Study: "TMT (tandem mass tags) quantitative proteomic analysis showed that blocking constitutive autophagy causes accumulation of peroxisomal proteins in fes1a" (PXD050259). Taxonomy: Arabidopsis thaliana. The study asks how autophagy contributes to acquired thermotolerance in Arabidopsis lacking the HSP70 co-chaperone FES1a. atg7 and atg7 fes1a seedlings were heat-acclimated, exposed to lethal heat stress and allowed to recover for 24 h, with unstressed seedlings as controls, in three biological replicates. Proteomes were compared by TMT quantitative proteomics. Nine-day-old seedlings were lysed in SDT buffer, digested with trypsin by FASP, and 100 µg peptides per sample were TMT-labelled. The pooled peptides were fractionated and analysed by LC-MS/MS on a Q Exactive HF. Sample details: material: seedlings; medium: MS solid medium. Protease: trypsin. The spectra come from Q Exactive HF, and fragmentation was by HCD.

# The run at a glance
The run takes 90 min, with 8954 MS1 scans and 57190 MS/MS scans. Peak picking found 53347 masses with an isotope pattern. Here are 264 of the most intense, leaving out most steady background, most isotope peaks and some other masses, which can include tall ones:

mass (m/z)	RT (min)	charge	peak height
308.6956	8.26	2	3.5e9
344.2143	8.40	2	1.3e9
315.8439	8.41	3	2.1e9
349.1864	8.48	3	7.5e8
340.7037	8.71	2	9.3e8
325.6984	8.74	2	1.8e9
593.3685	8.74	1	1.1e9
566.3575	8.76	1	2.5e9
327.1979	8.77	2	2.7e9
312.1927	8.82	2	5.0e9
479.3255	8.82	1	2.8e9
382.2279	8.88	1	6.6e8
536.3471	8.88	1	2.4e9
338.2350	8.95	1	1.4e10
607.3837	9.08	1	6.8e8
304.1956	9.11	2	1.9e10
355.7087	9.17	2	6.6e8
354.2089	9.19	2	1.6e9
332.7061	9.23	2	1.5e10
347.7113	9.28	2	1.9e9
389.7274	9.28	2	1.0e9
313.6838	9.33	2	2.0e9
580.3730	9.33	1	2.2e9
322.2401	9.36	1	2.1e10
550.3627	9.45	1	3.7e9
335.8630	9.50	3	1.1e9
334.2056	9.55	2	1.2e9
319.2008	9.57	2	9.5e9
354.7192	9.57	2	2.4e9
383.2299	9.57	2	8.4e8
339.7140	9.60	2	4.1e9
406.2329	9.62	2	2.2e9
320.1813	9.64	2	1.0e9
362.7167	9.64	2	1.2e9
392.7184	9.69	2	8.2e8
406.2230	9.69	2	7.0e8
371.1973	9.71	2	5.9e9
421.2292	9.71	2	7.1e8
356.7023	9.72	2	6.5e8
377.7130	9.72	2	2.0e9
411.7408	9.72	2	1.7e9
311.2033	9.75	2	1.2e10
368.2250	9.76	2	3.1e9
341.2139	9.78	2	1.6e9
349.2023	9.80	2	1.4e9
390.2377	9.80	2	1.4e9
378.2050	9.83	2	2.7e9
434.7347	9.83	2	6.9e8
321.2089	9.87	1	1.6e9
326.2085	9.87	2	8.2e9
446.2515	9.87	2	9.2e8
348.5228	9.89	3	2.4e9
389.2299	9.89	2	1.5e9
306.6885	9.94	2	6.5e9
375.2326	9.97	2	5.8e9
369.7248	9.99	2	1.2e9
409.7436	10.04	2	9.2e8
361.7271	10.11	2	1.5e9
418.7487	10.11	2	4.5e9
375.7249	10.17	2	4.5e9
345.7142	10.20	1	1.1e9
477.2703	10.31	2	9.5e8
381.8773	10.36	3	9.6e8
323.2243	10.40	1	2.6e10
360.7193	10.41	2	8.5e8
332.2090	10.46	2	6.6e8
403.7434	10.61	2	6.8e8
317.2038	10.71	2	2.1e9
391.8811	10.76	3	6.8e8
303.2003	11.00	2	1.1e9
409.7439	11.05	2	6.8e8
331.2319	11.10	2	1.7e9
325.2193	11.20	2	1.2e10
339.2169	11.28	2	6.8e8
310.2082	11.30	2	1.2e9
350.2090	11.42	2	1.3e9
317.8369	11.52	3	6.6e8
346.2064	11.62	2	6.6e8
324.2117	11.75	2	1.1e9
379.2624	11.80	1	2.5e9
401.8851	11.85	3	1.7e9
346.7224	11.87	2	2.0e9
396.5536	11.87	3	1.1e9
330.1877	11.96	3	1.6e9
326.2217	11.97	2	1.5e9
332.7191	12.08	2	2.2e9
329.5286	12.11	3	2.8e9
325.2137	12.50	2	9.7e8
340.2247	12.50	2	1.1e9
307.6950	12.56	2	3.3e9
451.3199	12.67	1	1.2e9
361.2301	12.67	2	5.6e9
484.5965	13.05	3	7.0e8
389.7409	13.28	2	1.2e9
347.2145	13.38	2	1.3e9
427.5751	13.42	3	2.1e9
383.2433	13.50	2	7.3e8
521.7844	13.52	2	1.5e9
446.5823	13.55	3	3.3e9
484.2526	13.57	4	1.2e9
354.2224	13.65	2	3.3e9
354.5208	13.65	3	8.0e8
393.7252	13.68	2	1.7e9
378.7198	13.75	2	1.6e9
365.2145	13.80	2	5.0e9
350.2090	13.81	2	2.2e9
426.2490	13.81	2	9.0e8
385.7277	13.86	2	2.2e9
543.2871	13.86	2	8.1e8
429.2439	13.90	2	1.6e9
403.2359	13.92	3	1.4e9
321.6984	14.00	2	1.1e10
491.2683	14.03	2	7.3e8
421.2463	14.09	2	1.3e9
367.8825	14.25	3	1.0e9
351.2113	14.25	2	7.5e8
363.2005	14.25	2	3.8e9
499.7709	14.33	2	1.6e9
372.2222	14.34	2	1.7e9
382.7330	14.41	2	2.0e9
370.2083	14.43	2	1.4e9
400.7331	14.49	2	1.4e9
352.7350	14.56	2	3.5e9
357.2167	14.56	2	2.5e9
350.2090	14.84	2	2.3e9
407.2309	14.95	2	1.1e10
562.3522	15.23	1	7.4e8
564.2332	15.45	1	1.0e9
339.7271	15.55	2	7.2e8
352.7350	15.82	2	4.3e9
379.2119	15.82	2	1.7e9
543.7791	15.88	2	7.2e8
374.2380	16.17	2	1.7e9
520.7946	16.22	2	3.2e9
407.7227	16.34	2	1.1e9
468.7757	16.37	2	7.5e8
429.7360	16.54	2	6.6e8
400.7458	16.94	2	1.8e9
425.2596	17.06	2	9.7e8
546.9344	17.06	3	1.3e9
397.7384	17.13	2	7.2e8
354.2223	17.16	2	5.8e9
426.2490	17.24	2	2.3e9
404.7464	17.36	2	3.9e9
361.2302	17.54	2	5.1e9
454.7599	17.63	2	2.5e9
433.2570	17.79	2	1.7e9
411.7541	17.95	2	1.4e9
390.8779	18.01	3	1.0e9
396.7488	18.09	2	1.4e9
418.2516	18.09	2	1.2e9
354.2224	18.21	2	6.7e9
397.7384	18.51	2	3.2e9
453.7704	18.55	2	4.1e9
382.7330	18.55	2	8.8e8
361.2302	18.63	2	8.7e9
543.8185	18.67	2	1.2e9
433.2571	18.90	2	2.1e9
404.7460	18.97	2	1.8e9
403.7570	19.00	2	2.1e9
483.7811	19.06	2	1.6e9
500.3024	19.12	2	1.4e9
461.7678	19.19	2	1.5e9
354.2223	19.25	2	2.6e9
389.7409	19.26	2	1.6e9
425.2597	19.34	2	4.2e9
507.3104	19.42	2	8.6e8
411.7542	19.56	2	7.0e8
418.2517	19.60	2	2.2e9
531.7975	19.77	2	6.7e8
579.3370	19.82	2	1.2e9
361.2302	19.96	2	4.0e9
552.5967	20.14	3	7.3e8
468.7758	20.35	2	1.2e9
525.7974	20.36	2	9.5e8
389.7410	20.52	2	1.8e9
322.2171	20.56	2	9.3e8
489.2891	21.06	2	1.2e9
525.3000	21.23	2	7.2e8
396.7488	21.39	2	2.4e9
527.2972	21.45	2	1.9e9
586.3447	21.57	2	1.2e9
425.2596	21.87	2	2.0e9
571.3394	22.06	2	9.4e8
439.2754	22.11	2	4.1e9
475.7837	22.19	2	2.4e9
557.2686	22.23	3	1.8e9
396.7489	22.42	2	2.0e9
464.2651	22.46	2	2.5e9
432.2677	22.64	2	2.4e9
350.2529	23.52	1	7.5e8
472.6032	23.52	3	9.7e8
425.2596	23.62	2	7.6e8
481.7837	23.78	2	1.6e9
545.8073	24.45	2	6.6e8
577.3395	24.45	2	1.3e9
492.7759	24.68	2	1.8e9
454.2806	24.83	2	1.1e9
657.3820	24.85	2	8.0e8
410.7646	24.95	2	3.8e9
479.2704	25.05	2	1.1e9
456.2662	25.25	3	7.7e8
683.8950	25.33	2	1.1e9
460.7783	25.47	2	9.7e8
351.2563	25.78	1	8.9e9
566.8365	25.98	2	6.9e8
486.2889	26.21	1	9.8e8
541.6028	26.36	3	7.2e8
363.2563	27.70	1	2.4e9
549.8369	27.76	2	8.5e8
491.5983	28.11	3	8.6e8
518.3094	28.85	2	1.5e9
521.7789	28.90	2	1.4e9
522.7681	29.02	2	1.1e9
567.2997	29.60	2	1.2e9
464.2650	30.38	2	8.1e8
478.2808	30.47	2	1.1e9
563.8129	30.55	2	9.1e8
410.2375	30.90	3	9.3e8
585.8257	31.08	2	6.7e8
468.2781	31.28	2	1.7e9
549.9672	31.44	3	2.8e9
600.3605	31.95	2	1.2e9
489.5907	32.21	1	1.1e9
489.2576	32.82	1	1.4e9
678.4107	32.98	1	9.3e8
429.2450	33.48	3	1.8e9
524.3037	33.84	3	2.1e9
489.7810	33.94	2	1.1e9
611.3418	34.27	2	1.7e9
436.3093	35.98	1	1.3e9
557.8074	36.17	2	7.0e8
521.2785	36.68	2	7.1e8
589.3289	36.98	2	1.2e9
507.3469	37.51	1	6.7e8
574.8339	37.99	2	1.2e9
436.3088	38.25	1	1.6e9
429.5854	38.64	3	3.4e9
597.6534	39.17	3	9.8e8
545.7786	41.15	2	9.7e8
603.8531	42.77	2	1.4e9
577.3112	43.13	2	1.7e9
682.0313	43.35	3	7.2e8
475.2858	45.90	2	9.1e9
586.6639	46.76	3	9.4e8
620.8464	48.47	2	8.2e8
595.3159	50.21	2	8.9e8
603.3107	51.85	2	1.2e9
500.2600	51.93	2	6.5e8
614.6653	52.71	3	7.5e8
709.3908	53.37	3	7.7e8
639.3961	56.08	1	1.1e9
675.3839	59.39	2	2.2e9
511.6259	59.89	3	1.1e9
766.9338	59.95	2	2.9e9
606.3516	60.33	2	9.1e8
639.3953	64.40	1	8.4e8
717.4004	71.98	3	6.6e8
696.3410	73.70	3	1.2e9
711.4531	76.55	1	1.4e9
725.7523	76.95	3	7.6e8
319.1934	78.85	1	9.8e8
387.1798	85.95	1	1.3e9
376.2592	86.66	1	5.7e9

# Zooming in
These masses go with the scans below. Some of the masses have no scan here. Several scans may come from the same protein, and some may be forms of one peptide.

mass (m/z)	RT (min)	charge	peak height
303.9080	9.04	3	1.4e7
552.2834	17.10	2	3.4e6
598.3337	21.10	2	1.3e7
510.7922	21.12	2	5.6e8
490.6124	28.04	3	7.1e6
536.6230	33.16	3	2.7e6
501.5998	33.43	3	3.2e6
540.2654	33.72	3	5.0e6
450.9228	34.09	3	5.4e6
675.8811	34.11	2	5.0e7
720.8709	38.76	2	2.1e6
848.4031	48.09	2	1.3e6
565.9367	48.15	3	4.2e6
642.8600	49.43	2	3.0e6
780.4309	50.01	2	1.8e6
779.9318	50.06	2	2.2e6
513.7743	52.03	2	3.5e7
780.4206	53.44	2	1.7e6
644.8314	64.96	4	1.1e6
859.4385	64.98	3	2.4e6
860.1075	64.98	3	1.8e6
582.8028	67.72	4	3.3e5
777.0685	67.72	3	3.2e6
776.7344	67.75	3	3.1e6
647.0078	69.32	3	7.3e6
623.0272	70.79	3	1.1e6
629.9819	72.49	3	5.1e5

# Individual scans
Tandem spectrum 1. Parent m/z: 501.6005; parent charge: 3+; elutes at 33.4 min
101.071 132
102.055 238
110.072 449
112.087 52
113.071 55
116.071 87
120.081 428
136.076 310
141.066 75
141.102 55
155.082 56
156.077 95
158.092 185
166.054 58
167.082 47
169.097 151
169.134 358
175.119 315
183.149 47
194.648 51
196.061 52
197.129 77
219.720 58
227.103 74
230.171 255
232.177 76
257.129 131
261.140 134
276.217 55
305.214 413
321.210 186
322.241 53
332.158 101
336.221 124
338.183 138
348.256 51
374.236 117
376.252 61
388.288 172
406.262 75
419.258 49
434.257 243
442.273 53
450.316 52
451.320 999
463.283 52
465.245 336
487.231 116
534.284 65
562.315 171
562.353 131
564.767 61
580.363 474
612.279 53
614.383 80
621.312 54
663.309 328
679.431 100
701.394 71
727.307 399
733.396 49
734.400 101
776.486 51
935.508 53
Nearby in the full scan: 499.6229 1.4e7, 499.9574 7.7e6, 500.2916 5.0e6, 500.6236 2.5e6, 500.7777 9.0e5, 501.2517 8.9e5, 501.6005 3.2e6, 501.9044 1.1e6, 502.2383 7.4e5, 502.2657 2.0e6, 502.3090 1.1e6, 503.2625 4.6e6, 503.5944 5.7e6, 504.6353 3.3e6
Sequences that fit:
  (+304.21)-C(+57.02)M(+15.99)DPVEK(+304.21), 0.99
From: Heat shock 70 kDa protein 5 (HSP70-5, Q9S9N1)
Peaks accounted for: 102.055 (immonium E); 305.214 (tag ion); 451.320 (y1+); 465.245 (b1+); 562.353 (y2-H2O+); 580.363 (y2+); 612.279 (b2+); 663.309 (b3-CH4SO+); 679.431 (y3+); 727.307 (b3+); 776.486 (y4+)

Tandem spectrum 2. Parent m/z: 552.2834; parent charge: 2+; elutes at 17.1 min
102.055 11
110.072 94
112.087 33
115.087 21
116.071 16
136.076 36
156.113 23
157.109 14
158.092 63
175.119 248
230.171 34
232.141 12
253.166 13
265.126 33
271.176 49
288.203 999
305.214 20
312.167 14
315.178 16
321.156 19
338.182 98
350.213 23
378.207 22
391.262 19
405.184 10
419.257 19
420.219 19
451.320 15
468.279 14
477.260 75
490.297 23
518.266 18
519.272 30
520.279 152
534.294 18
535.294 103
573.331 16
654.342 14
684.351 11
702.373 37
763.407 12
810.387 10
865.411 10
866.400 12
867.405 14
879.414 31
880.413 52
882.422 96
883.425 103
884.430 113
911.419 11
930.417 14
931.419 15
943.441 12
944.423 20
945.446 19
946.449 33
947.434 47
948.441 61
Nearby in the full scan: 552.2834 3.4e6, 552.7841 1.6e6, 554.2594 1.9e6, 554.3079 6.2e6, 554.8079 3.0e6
Sequences that fit:
  (+304.21)-YSETSGR, 0.55
From: Probable inactive ATP-dependent zinc metalloprotease FTSHI 4, chloroplastic (FTSHI4, F4KF14), if the peptide is right
Peaks accounted for: 102.055 (immonium E); 112.087 (immonium R-NH3); 136.076 (immonium Y); 157.109 (y1-H2O+); 158.092 (y1-NH3+); 175.119 (y1+); 232.141 (y2+); 305.214 (tag ion); 420.219 (y4+); 468.279 (b1+); 684.351 (b3+)

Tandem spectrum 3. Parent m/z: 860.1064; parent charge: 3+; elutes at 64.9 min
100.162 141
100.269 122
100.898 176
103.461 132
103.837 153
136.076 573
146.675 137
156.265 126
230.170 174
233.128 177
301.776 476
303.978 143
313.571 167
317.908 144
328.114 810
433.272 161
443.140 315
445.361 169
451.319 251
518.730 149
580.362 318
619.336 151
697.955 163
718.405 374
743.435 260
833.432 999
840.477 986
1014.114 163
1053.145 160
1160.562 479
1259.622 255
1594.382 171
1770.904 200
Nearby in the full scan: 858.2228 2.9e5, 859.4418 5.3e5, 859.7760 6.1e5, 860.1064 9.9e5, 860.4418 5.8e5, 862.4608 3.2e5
Sequences that fit:
  (+304.21)-QEGVDPDDVYSQVPYEK(+304.21) selected as M+2, 0.98
From: Leucine aminopeptidase (LKHA4, Q9FY49)
Peaks accounted for: 136.076 (immonium Y); 328.114 (internal DPD); 433.272 (b1+); 443.140 (internal DPDD); 451.319 (y1+); 580.362 (y2+); 619.336 (b3+); 718.405 (b4+); 833.432 (b5+); 840.477 (y4+)

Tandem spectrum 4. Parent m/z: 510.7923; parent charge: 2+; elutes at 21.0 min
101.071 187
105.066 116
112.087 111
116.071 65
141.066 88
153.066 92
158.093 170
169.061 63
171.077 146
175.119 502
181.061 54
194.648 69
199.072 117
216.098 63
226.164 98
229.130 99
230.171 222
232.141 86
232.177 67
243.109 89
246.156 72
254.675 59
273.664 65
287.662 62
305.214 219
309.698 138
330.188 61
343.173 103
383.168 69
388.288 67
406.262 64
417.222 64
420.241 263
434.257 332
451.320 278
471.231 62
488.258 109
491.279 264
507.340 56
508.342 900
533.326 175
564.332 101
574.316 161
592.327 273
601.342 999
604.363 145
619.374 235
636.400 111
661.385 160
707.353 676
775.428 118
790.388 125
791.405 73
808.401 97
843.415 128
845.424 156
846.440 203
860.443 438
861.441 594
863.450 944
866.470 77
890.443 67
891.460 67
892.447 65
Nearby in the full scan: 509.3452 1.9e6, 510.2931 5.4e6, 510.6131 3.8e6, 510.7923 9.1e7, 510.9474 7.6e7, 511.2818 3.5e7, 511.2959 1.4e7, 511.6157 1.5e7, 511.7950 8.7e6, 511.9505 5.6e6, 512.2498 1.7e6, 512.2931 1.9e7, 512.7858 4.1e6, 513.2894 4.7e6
Sequences that fit:
  (+304.21)-DIAGNAR, 0.99
From: Heat shock 70 kDa protein 5 (HSP70-5, Q9S9N1)
Peaks accounted for: 112.087 (immonium R-NH3); 158.093 (y1-NH3+); 175.119 (y1+); 229.130 (y2-NH3+); 243.109 (internal AGN); 246.156 (y2+); 305.214 (tag ion); 343.173 (y3-NH3+); 417.222 (y4+); 420.241 (b1+); 471.231 (y5-NH3+); 488.258 (y5+); 533.326 (b2+); 601.342 (y6+); 604.363 (b3+); 661.385 (b4+); 775.428 (b5+)

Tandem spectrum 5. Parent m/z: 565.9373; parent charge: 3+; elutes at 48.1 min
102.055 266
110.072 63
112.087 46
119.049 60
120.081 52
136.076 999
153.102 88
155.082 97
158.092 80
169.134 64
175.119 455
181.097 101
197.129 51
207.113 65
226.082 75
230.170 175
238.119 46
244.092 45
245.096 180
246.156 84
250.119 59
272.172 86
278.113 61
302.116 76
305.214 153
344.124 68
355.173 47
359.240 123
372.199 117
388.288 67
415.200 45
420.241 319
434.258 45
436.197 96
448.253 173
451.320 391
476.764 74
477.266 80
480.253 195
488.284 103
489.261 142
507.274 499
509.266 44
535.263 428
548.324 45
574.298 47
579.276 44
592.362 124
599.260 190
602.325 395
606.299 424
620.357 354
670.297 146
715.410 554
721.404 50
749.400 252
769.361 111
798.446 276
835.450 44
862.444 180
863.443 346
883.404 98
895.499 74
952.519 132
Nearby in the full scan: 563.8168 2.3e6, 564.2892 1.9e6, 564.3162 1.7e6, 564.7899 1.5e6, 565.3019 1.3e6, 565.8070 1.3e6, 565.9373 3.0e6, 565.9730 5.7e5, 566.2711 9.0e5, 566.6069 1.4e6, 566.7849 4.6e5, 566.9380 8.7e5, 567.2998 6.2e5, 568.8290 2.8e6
Sequences that fit:
  (+304.21)-N(+0.98)SLENYAYNM(+15.99)R, 0.99
From: Heat shock 70 kDa protein 5 (HSP70-5, Q9S9N1)
Peaks accounted for: 102.055 (immonium E); 112.087 (immonium R-NH3); 136.076 (immonium Y); 158.092 (y1-NH3+); 175.119 (y1+); 305.214 (tag ion); 372.199 (y3-CH4SO+); 420.241 (b1+); 436.197 (y3+); 489.261 (b2-H2O+); 507.274 (b2+); 535.263 (y4-CH4SO+); 592.362 (a3+); 599.260 (y4+); 606.299 (y5-CH4SO+); 620.357 (b3+); 670.297 (y5+); 721.404 (a4+); 749.400 (b4+); 769.361 (y6-CH4SO+); 835.450 (a5+); 863.443 (b5+); 883.404 (y7-CH4SO+)

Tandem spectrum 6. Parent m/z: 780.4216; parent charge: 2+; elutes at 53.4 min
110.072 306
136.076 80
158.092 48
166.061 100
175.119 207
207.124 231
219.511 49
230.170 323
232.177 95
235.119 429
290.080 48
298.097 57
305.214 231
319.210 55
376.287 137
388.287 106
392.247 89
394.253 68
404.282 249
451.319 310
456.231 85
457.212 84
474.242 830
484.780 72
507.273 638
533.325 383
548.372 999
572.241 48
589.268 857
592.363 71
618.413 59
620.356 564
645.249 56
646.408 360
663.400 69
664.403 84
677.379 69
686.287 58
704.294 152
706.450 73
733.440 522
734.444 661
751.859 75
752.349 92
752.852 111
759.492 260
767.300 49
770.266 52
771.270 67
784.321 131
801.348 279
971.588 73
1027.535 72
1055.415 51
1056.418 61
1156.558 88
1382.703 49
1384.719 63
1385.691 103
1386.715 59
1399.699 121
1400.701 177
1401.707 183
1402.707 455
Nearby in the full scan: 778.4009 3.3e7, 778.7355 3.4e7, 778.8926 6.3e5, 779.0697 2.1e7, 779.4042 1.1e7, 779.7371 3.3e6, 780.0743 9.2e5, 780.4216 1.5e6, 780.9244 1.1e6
Sequences that fit:
  (+304.21)-VEIIPN(+0.98)DQGNR, 0.99
From: Heat shock 70 kDa protein 5 (HSP70-5, Q9S9N1)
Peaks accounted for: 158.092 (y1-NH3+); 175.119 (y1+); 305.214 (tag ion); 376.287 (a1+); 404.282 (b1+); 456.231 (y4-H2O+); 457.212 (y4-NH3+); 474.242 (y4+); 533.325 (b2+); 572.241 (y5-NH3+); 589.268 (y5+); 618.413 (a3+); 646.408 (b3+); 686.287 (y6-H2O+); 704.294 (y6+); 759.492 (b4+); 784.321 (y7-NH3+); 801.348 (y7+); 1156.558 (y10+)

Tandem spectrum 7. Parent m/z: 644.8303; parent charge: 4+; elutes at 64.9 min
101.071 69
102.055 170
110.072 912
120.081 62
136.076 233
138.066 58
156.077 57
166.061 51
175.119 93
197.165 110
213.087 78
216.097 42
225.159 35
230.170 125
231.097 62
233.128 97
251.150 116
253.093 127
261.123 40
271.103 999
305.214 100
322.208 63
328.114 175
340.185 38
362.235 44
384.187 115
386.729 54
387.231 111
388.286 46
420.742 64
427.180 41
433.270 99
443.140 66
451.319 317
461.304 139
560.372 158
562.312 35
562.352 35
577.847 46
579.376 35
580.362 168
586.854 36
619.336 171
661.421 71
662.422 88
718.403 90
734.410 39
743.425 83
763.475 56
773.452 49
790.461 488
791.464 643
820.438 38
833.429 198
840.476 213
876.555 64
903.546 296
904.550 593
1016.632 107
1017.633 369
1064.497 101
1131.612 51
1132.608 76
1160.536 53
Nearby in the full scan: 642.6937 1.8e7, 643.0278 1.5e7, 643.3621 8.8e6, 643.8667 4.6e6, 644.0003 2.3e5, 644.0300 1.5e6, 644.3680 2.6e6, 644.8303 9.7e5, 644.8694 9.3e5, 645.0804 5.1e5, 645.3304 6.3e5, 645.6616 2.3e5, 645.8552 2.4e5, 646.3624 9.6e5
Sequences that fit:
  (+304.21)-QEGVDPDDVYSQVPYEK(+304.21), 0.99
From: Leucine aminopeptidase (LKHA4, Q9FY49)
Peaks accounted for: 101.071 (immonium Q); 102.055 (immonium E); 136.076 (immonium Y); 305.214 (tag ion); 420.742 (y4++); 433.270 (b1+); 451.319 (y1+); 562.312 (b2+); 562.352 (y2-H2O+); 580.362 (y2+); 619.336 (b3+); 718.403 (b4+); 743.425 (y3+); 833.429 (b5+); 840.476 (y4+); 1160.536 (b8+)

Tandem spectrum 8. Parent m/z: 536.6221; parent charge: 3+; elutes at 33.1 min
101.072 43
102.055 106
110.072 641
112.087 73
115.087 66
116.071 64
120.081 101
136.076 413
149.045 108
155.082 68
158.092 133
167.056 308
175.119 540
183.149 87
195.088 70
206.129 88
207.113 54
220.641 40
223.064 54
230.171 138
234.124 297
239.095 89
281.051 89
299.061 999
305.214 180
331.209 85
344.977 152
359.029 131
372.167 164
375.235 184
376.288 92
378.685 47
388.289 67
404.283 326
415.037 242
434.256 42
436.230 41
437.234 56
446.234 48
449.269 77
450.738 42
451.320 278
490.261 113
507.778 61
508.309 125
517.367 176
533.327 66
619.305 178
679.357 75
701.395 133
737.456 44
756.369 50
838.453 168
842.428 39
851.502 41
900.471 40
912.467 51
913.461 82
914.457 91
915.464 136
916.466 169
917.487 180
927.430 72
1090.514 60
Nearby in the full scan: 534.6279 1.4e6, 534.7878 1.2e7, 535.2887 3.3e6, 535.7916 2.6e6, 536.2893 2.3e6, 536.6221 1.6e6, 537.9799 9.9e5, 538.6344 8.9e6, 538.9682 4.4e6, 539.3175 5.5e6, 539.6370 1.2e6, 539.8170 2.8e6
Sequences that fit:
  (+304.21)-VIYGNHEDTVR selected as M+1, 0.99
From: Mitogen-activated protein kinase kinase 5 (MKK5, Q8RXG3)
Peaks accounted for: 102.055 (immonium E); 110.072 (immonium H); 112.087 (immonium R-NH3); 136.076 (immonium Y); 158.092 (y1-NH3+); 175.119 (y1+); 305.214 (tag ion); 375.235 (y3+); 376.288 (a1+); 378.685 (y6++); 404.283 (b1+); 490.261 (y4+); 517.367 (b2+); 619.305 (y5+); 737.456 (b4+); 756.369 (y6+); 851.502 (b5+); 927.430 (y8+)

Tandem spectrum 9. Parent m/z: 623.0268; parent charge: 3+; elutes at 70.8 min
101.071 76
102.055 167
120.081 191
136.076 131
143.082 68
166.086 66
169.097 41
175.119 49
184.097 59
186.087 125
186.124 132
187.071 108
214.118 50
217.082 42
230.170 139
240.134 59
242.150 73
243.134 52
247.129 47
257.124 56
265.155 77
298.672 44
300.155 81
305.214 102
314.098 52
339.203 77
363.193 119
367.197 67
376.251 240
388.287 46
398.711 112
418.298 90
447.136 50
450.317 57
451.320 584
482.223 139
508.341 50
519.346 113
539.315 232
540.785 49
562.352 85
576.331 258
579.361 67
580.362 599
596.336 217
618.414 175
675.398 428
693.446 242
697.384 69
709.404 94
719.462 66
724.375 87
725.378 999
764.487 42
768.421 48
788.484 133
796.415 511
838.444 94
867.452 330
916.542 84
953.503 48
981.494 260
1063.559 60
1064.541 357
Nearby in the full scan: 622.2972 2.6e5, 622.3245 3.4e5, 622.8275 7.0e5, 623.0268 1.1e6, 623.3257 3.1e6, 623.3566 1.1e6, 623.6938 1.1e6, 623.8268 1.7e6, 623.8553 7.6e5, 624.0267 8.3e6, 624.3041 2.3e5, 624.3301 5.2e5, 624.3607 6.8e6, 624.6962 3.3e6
Sequences that fit:
  (+304.21)-AEAVIQIEEEK(+304.21), 0.99
From: Probable inactive ATP-dependent zinc metalloprotease FTSHI 4, chloroplastic (FTSHI4, F4KF14)
Peaks accounted for: 101.071 (immonium Q); 102.055 (immonium E); 300.155 (internal EAV); 305.214 (tag ion); 376.251 (b1+); 451.320 (y1+); 562.352 (y2-H2O+); 576.331 (b3+); 580.362 (y2+); 675.398 (b4+); 709.404 (y3+); 788.484 (b5+); 838.444 (y4+); 916.542 (b6+)

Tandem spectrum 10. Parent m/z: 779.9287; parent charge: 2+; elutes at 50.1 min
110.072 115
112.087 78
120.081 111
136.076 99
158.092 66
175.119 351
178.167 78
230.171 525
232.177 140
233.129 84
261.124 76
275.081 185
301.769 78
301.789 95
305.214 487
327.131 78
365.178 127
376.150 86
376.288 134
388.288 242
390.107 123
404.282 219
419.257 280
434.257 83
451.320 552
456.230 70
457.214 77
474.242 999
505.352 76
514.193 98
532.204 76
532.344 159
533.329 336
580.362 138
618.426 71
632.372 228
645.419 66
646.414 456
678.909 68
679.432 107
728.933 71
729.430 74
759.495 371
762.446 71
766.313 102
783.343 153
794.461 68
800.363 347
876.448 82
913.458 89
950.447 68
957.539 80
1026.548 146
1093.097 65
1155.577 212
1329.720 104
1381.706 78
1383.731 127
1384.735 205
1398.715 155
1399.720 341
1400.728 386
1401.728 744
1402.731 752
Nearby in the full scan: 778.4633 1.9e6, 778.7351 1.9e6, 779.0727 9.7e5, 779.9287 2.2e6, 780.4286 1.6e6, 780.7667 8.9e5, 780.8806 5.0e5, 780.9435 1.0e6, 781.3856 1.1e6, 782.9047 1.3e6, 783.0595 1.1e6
Compared with scan 6, this peptide measures about 0.99 Da lighter. Recurring here: that scan's b1+, b2+, b3+, b4+, y1+ and y4+. Shifted by that mass: that scan's y7+ to 800.363, y10+ to 1155.577.
Sequences that fit:
  (+304.21)-VEIIPNDQGNR, 0.99
From: Heat shock 70 kDa protein 5 (HSP70-5, Q9S9N1)
Peaks accounted for: 112.087 (immonium R-NH3); 158.092 (y1-NH3+); 175.119 (y1+); 305.214 (tag ion); 327.131 (internal PND); 376.288 (a1+); 404.282 (b1+); 456.230 (y4-H2O+); 457.214 (y4-NH3+); 474.242 (y4+); 533.329 (b2+); 618.426 (a3+); 646.414 (b3+); 759.495 (b4+); 783.343 (y7-NH3+); 800.363 (y7+); 913.458 (y8+); 1026.548 (y9+); 1155.577 (y10+); 1384.735 (b10+)

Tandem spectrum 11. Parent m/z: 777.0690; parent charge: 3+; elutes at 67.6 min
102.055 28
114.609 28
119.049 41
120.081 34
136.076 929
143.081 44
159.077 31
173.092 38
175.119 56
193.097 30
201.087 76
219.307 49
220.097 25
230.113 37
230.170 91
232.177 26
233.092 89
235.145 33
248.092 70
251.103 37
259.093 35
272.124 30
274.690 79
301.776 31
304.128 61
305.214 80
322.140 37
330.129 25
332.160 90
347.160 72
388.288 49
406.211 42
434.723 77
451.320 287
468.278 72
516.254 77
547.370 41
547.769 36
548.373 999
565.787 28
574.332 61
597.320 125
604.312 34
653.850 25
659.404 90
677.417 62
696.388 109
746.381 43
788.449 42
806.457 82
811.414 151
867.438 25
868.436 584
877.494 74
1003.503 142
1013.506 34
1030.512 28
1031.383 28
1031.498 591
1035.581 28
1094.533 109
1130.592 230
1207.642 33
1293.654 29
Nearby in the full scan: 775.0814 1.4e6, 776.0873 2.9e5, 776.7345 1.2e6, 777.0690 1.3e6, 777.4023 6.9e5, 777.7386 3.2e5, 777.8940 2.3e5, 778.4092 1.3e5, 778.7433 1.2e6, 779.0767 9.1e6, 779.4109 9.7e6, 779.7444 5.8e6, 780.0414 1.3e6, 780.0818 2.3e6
Sequences that fit:
  (+304.21)-YEVDGYVYSAAEEPK(+304.21) selected as M+1, 0.99
From: Oxysterol-binding protein-related protein 3C (ORP3C, Q93Y40)
Peaks accounted for: 102.055 (immonium E); 136.076 (immonium Y); 143.081 (internal AA); 159.077 (internal SA); 173.092 (internal AE-CO); 201.087 (internal AE); 230.113 (internal SAA); 233.092 (internal YS-H2O); 251.103 (internal YS); 259.093 (internal EE); 272.124 (internal VDG); 274.690 (y2++); 304.128 (internal YSA-H2O); 305.214 (tag ion); 322.140 (internal YSA); 330.129 (internal AEE); 451.320 (y1+); 468.278 (b1+); 548.373 (y2+); 597.320 (b2+); 659.404 (y3-H2O+); 677.417 (y3+); 696.388 (b3+); 788.449 (y4-H2O+); 806.457 (y4+); 811.414 (b4+); 868.436 (b5+); 877.494 (y5+); 1003.503 (a6+); 1031.498 (b6+)

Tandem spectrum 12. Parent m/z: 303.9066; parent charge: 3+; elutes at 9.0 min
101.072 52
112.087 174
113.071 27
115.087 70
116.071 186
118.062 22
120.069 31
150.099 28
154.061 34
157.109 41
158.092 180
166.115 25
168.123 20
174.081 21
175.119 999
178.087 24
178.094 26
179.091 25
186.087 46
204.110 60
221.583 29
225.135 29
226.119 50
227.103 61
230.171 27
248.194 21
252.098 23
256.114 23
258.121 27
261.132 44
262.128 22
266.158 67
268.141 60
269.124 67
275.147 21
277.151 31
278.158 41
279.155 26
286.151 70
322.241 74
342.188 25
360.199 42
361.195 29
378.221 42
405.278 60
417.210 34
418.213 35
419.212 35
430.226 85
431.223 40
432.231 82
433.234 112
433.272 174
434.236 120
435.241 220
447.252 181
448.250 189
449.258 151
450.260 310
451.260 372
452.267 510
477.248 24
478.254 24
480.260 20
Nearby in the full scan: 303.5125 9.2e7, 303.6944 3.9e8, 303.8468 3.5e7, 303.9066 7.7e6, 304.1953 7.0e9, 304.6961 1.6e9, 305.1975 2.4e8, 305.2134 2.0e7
Sequences that fit: no peptide assigned

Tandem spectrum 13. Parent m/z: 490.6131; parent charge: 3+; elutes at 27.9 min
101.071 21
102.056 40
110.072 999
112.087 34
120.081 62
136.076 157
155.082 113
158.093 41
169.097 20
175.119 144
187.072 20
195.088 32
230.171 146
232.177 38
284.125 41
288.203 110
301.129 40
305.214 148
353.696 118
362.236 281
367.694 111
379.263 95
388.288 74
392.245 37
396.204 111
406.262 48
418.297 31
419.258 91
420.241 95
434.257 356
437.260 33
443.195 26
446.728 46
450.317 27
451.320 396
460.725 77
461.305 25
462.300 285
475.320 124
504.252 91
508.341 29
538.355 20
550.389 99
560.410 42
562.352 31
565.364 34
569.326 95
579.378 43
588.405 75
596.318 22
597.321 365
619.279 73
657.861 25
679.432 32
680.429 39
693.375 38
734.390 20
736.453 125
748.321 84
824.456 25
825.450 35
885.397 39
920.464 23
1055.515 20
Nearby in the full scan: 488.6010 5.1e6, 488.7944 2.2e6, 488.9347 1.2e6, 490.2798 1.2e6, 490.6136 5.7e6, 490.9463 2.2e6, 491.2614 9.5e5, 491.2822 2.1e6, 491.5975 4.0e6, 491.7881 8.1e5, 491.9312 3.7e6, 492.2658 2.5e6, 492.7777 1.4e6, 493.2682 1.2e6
Sequences that fit:
  (+304.21)-EYHGEVK(+304.21), 0.99
From: Leucine aminopeptidase (LKHA4, Q9FY49)
Peaks accounted for: 102.056 (immonium E); 110.072 (immonium H); 136.076 (immonium Y); 187.072 (internal GE); 195.088 (internal HG); 301.129 (internal YH); 305.214 (tag ion); 367.694 (b3++); 396.204 (b4++); 406.262 (a1+); 434.257 (b1+); 437.260 (y5++); 451.320 (y1+); 460.725 (b5++); 550.389 (y2+); 569.326 (a2+); 597.321 (b2+); 679.432 (y3+); 736.453 (y4+)
Probable co-eluting peptide: (+304.21)-LGIHEDSQNR, charge 3, m/z 491.60; its peaks: 175.119 (y1+); 475.320 (b2+); 504.252 (y4+); 588.405 (b3+); 619.279 (y5+); 748.321 (y6+)

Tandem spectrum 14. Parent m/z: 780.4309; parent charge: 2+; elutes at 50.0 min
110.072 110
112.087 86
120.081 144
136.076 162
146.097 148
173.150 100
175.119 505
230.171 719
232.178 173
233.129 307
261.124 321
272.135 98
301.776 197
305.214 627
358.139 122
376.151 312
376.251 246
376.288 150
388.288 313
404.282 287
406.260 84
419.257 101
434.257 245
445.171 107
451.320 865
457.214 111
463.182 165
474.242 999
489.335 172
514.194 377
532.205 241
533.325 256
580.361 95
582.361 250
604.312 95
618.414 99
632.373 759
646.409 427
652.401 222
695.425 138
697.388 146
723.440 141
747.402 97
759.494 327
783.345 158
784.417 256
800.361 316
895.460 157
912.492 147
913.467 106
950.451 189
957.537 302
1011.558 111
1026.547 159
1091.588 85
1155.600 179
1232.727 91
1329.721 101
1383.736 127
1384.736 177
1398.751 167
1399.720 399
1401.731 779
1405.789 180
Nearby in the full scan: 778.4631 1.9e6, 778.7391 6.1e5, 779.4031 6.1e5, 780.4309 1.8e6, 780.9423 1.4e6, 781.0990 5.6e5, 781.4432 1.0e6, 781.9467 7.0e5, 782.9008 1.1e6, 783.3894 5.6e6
Sequences that fit:
  (+304.21)-VEIIPNDQGNR selected as M+1, 0.99
From: Heat shock 70 kDa protein 5 (HSP70-5, Q9S9N1)
Peaks accounted for: 112.087 (immonium R-NH3); 175.119 (y1+); 272.135 (y2-NH3+); 305.214 (tag ion); 376.288 (a1+); 404.282 (b1+); 457.214 (y4-NH3+); 474.242 (y4+); 533.325 (b2+); 618.414 (a3+); 646.409 (b3+); 759.494 (b4+); 783.345 (y7-NH3+); 800.361 (y7+); 1384.736 (b10+)

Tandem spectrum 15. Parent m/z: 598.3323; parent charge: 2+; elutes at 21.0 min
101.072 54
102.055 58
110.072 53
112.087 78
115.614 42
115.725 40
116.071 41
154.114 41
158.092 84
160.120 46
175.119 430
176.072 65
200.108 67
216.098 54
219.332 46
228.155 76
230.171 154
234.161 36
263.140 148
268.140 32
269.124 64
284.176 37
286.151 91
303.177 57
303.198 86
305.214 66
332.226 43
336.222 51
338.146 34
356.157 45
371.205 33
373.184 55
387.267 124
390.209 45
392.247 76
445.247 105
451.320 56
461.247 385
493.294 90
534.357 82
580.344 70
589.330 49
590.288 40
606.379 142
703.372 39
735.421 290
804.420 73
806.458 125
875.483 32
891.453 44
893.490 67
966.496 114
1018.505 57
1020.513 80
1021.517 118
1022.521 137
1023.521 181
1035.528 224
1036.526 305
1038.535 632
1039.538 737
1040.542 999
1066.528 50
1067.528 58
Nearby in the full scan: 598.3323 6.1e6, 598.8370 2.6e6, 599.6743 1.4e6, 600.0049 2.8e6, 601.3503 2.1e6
Sequences that fit:
  (+304.21)-STLEASQR, 0.99
From: Probable inactive ATP-dependent zinc metalloprotease FTSHI 4, chloroplastic (FTSHI4, F4KF14)
Peaks accounted for: 101.072 (immonium Q); 102.055 (immonium E); 112.087 (immonium R-NH3); 158.092 (y1-NH3+); 175.119 (y1+); 286.151 (y2-NH3+); 303.177 (y2+); 305.214 (tag ion); 373.184 (y3-NH3+); 390.209 (y3+); 392.247 (b1+); 461.247 (y4+); 493.294 (b2+); 589.330 (p-H2O++); 590.288 (y5+); 606.379 (b3+); 703.372 (y6+); 735.421 (b4+); 804.420 (y7+); 806.458 (b5+); 875.483 (b6-H2O+); 893.490 (b6+)

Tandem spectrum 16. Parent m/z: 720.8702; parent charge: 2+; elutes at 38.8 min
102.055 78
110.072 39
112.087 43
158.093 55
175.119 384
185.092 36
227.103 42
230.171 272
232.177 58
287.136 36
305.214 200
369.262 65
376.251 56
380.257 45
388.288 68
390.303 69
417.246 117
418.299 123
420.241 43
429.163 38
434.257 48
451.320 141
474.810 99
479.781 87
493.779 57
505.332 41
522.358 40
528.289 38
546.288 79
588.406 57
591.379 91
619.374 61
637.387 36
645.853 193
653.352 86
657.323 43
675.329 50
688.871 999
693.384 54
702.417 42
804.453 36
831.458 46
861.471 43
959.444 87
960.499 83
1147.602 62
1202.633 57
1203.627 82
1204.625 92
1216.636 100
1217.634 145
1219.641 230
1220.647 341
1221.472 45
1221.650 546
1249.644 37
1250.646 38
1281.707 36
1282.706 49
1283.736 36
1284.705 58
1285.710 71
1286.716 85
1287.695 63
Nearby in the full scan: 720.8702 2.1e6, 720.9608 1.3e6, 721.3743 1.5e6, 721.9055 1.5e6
Sequences that fit:
  (+304.21)-LSNM(+15.99)EELER, 0.99
From: Probable inactive ATP-dependent zinc metalloprotease FTSHI 4, chloroplastic (FTSHI4, F4KF14)
Peaks accounted for: 102.055 (immonium E); 112.087 (immonium R-NH3); 158.093 (y1-NH3+); 175.119 (y1+); 287.136 (y2-NH3+); 305.214 (tag ion); 390.303 (a1+); 417.246 (y3+); 418.299 (b1+); 505.332 (b2+); 546.288 (y4+); 591.379 (a3+); 619.374 (b3+); 657.323 (y5-H2O+); 675.329 (y5+); 688.871 (p-CH4SO++); 702.417 (b4-CH4SO+); 831.458 (b5-CH4SO+); 959.444 (y8-CH4SO+); 960.499 (b6-CH4SO+)

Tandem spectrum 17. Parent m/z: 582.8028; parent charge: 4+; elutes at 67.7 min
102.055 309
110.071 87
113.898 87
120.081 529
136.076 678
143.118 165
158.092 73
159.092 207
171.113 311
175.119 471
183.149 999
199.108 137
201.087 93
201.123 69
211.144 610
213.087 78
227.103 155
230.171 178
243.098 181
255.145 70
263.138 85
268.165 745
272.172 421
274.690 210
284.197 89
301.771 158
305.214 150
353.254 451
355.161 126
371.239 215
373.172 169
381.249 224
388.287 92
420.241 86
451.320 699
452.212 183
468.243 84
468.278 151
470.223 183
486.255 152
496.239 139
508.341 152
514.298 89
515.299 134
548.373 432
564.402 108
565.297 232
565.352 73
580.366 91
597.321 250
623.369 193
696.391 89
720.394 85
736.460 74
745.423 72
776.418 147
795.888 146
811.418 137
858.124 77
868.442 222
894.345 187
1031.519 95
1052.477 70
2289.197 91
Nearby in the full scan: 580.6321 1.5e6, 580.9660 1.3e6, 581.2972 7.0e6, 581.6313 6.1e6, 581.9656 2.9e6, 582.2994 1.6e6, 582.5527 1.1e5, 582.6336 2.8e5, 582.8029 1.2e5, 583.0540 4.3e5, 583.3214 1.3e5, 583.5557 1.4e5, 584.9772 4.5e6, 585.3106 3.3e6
Sequences that fit:
  (+304.21)-YEVDGYVYSAAEEPK(+304.21), 0.99
From: Oxysterol-binding protein-related protein 3C (ORP3C, Q93Y40)
Peaks accounted for: 102.055 (immonium E); 136.076 (immonium Y); 274.690 (y2++); 305.214 (tag ion); 451.320 (y1+); 468.278 (b1+); 548.373 (y2+); 597.321 (b2+); 696.391 (b3+); 811.418 (b4+); 868.442 (b5+)

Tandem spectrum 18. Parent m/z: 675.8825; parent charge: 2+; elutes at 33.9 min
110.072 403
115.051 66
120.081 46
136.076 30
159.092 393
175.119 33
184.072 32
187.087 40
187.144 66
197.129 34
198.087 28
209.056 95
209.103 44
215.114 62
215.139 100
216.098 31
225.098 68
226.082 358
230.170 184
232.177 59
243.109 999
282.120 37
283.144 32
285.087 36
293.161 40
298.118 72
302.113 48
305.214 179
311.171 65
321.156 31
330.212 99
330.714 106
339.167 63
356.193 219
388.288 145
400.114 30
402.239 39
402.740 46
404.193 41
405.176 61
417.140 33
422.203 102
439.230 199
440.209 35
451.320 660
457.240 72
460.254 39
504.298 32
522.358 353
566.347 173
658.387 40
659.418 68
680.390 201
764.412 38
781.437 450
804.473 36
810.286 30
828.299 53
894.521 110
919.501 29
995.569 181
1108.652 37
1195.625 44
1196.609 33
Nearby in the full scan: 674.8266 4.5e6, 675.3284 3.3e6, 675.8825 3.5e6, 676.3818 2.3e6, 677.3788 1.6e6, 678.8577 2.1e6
Sequences that fit:
  NQITITNDK(+304.21), 0.99
From: Heat shock 70 kDa protein 5 (HSP70-5, Q9S9N1)
Peaks accounted for: 187.144 (internal IT-CO); 197.129 (internal IT-H2O); 198.087 (internal TN-H2O); 215.114 (a2+); 215.139 (internal IT); 216.098 (internal TN); 225.098 (b2-H2O+); 226.082 (b2-NH3+); 243.109 (b2+); 305.214 (tag ion); 339.167 (b3-NH3+); 356.193 (b3+); 439.230 (b4-H2O+); 451.320 (y1+); 457.240 (b4+); 566.347 (y2+); 680.390 (y3+); 764.412 (y4-NH3+); 781.437 (y4+); 894.521 (y5+); 995.569 (y6+); 1108.652 (y7+)

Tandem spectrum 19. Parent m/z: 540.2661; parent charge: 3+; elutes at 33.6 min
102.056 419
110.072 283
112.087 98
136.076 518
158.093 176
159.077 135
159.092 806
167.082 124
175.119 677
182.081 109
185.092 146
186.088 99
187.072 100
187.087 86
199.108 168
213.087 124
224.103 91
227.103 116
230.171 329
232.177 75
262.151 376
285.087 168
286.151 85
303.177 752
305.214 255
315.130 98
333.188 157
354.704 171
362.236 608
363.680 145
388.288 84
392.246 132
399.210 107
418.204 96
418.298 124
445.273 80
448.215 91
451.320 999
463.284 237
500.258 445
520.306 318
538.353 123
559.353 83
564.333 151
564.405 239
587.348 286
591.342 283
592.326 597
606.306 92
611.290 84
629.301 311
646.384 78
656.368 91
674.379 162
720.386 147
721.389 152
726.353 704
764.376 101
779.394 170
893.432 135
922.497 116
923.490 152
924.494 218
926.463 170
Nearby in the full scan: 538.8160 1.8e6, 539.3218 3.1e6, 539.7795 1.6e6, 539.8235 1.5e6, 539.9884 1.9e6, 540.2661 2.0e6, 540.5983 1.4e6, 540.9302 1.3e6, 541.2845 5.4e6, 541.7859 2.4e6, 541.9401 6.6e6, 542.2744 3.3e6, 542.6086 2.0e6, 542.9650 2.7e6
Sequences that fit:
  (+304.21)-GTEWDPETSHR, 0.99
From: Probable inactive ATP-dependent zinc metalloprotease FTSHI 4, chloroplastic (FTSHI4, F4KF14)
Peaks accounted for: 102.056 (immonium E); 110.072 (immonium H); 112.087 (immonium R-NH3); 158.093 (y1-NH3+); 159.092 (immonium W); 175.119 (y1+); 305.214 (tag ion); 362.236 (b1+); 363.680 (y6++); 399.210 (y3+); 445.273 (b2-H2O+); 463.284 (b2+); 500.258 (y4+); 564.333 (a3+); 592.326 (b3+); 611.290 (y5-H2O+); 629.301 (y5+); 726.353 (y6+); 893.432 (b5+)

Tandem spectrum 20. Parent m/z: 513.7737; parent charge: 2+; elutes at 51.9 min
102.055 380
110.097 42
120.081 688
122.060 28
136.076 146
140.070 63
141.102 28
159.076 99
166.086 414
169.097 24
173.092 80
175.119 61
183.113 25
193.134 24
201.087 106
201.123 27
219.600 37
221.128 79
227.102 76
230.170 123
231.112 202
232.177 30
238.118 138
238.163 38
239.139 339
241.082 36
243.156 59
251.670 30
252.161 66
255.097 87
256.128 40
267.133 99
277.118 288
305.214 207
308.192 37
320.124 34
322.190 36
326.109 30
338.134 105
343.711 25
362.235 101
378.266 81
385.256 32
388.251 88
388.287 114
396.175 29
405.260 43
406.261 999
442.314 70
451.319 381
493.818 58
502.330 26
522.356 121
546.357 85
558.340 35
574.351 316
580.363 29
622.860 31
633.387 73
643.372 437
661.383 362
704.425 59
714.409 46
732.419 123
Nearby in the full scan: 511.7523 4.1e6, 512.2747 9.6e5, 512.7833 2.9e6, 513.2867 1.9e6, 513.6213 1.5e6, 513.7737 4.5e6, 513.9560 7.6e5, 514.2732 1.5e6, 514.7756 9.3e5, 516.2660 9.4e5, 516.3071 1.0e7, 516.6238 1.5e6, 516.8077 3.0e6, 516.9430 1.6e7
Sequences that fit:
  (+304.21)-TPASAEF, 0.80
From: Asparagine--tRNA ligase, chloroplastic/mitochondrial (SYNO, O48593), if the peptide is right
Peaks accounted for: 102.055 (immonium E); 120.081 (immonium F); 141.102 (internal PA-CO); 159.076 (internal AS); 166.086 (y1+); 169.097 (internal PA); 173.092 (internal AE-CO); 201.087 (internal AE); 238.118 (internal PAS-H2O); 256.128 (internal PAS); 277.118 (y2-H2O+); 305.214 (tag ion); 378.266 (a1+); 406.261 (b1+); 546.357 (a3+); 574.351 (b3+); 633.387 (a4+); 643.372 (b4-H2O+); 661.383 (b4+); 704.425 (a5+); 714.409 (b5-H2O+); 732.419 (b5+)

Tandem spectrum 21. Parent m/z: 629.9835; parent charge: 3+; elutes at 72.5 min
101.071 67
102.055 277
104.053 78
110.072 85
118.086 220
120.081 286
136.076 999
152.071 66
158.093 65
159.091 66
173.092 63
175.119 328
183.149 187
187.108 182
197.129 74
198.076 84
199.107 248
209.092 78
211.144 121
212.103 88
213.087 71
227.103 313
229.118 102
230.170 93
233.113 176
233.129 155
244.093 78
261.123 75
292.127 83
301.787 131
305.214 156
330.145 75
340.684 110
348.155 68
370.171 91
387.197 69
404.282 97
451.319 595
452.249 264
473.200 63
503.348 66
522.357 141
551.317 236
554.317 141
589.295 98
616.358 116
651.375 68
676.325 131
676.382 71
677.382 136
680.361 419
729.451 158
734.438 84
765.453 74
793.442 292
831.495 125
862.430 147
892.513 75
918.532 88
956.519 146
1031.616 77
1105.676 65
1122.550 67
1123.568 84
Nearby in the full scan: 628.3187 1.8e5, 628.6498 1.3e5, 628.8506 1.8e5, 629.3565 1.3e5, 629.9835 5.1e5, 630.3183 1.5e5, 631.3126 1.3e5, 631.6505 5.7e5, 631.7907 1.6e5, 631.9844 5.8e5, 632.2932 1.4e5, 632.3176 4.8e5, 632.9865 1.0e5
Sequences that fit:
  (+304.21)-M(+15.99)VELYQTENNIDV, 0.85
From: Probable purine permease 18 (PUP18, Q9C508)
Peaks accounted for: 101.071 (immonium Q); 102.055 (immonium E); 104.053 (immonium M); 118.086 (y1+); 136.076 (immonium Y); 233.113 (y2+); 305.214 (tag ion); 452.249 (b1+); 473.200 (internal QTEN); 551.317 (b2+); 616.358 (b3-CH4SO+); 680.361 (b3+); 729.451 (b4-CH4SO+); 765.453 (a4+); 793.442 (b4+); 892.513 (b5-CH4SO+)

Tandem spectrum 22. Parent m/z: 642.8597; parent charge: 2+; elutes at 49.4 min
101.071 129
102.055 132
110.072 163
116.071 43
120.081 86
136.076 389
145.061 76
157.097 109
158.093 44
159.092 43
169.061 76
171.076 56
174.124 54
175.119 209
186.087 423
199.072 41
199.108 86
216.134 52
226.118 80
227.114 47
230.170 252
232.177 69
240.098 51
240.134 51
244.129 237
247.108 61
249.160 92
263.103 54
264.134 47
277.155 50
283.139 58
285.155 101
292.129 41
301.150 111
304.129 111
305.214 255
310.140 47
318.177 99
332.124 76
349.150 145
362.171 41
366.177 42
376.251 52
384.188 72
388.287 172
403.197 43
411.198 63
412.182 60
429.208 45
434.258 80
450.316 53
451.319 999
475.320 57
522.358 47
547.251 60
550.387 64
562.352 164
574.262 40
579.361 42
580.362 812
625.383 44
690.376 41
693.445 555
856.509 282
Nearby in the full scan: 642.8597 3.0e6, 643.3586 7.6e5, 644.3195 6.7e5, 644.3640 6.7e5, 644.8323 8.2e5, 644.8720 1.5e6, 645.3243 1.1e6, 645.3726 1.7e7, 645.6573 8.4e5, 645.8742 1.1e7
Sequences that fit:
  SGVGQYLEK(+304.21), 0.99
From: Nodulin-related protein 1 (NRP1, Q9ZQ80)
Peaks accounted for: 101.071 (immonium Q); 102.055 (immonium E); 136.076 (immonium Y); 145.061 (b2+); 157.097 (internal GV); 158.093 (internal GQ-CO); 186.087 (internal GQ); 216.134 (a3+); 226.118 (b3-H2O+); 244.129 (b3+); 249.160 (internal YL-CO); 264.134 (internal QY-CO); 277.155 (internal YL); 283.139 (b4-H2O+); 285.155 (internal VGQ); 292.129 (internal QY); 301.150 (b4+); 305.214 (tag ion); 349.150 (internal GQY); 411.198 (b5-H2O+); 412.182 (b5-NH3+); 429.208 (b5+); 451.319 (y1+); 562.352 (y2-H2O+); 574.262 (b6-H2O+); 580.362 (y2+); 693.445 (y3+); 856.509 (y4+)

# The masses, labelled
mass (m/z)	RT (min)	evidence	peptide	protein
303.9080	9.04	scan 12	unknown	-
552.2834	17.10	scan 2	(+304.21)-YSETSGR (uncertain)	FTSHI4, if the peptide is right
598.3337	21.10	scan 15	(+304.21)-STLEASQR	FTSHI4
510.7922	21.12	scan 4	(+304.21)-DIAGNAR	HSP70-5
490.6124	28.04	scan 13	(+304.21)-EYHGEVK(+304.21)	LKHA4
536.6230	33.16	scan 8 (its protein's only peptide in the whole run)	(+304.21)-VIYGNHEDTVR selected as M+1	MKK5 (rests on one peptide)
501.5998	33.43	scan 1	(+304.21)-C(+57.02)M(+15.99)DPVEK(+304.21)	HSP70-5
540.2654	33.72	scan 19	(+304.21)-GTEWDPETSHR	FTSHI4
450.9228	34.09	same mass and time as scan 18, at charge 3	NQITITNDK(+304.21)	HSP70-5
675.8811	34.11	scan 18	NQITITNDK(+304.21)	HSP70-5
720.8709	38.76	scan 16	(+304.21)-LSNM(+15.99)EELER	FTSHI4
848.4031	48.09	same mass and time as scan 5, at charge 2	(+304.21)-N(+0.98)SLENYAYNM(+15.99)R	HSP70-5
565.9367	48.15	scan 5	(+304.21)-N(+0.98)SLENYAYNM(+15.99)R	HSP70-5
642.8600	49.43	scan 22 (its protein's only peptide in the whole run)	SGVGQYLEK(+304.21)	NRP1 (rests on one peptide)
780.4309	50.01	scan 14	(+304.21)-VEIIPNDQGNR selected as M+1	HSP70-5
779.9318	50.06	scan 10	(+304.21)-VEIIPNDQGNR	HSP70-5
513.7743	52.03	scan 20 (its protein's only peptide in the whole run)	(+304.21)-TPASAEF (uncertain)	SYNO, if the peptide is right (rests on one peptide)
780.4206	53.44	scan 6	(+304.21)-VEIIPN(+0.98)DQGNR	HSP70-5
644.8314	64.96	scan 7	(+304.21)-QEGVDPDDVYSQVPYEK(+304.21)	LKHA4
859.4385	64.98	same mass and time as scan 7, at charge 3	(+304.21)-QEGVDPDDVYSQVPYEK(+304.21)	LKHA4
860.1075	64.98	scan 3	(+304.21)-QEGVDPDDVYSQVPYEK(+304.21) selected as M+2	LKHA4
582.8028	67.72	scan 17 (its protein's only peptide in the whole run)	(+304.21)-YEVDGYVYSAAEEPK(+304.21)	ORP3C (rests on one peptide)
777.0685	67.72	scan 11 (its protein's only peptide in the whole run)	(+304.21)-YEVDGYVYSAAEEPK(+304.21) selected as M+1	ORP3C (rests on one peptide)
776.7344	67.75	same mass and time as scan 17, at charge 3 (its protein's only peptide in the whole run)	(+304.21)-YEVDGYVYSAAEEPK(+304.21)	ORP3C (rests on one peptide)
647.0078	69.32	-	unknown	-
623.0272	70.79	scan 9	(+304.21)-AEAVIQIEEEK(+304.21)	FTSHI4
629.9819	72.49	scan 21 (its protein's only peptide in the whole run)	(+304.21)-M(+15.99)VELYQTENNIDV	PUP18 (rests on one peptide)

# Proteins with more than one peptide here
- Scans 1, 4, 5, 6, 10, 14 and 18: 5 peptides of Heat shock 70 kDa protein 5 (HSP70-5, Q9S9N1). These scans cover residues 28-38, 257-263, 318-324, 504-512 and 545-555 of its 646 residues.
- Scans 3, 7 and 13: 2 peptides of Leucine aminopeptidase (LKHA4, Q9FY49). These scans cover residues 383-399 and 552-558 of its 616 residues.
- Scans 9, 15, 16 and 19: 4 peptides of Probable inactive ATP-dependent zinc metalloprotease FTSHI 4, chloroplastic (FTSHI4, F4KF14). These scans cover residues 100-108, 137-147, 665-672 and 833-843 of its 855 residues. Scan 2 may belong here too.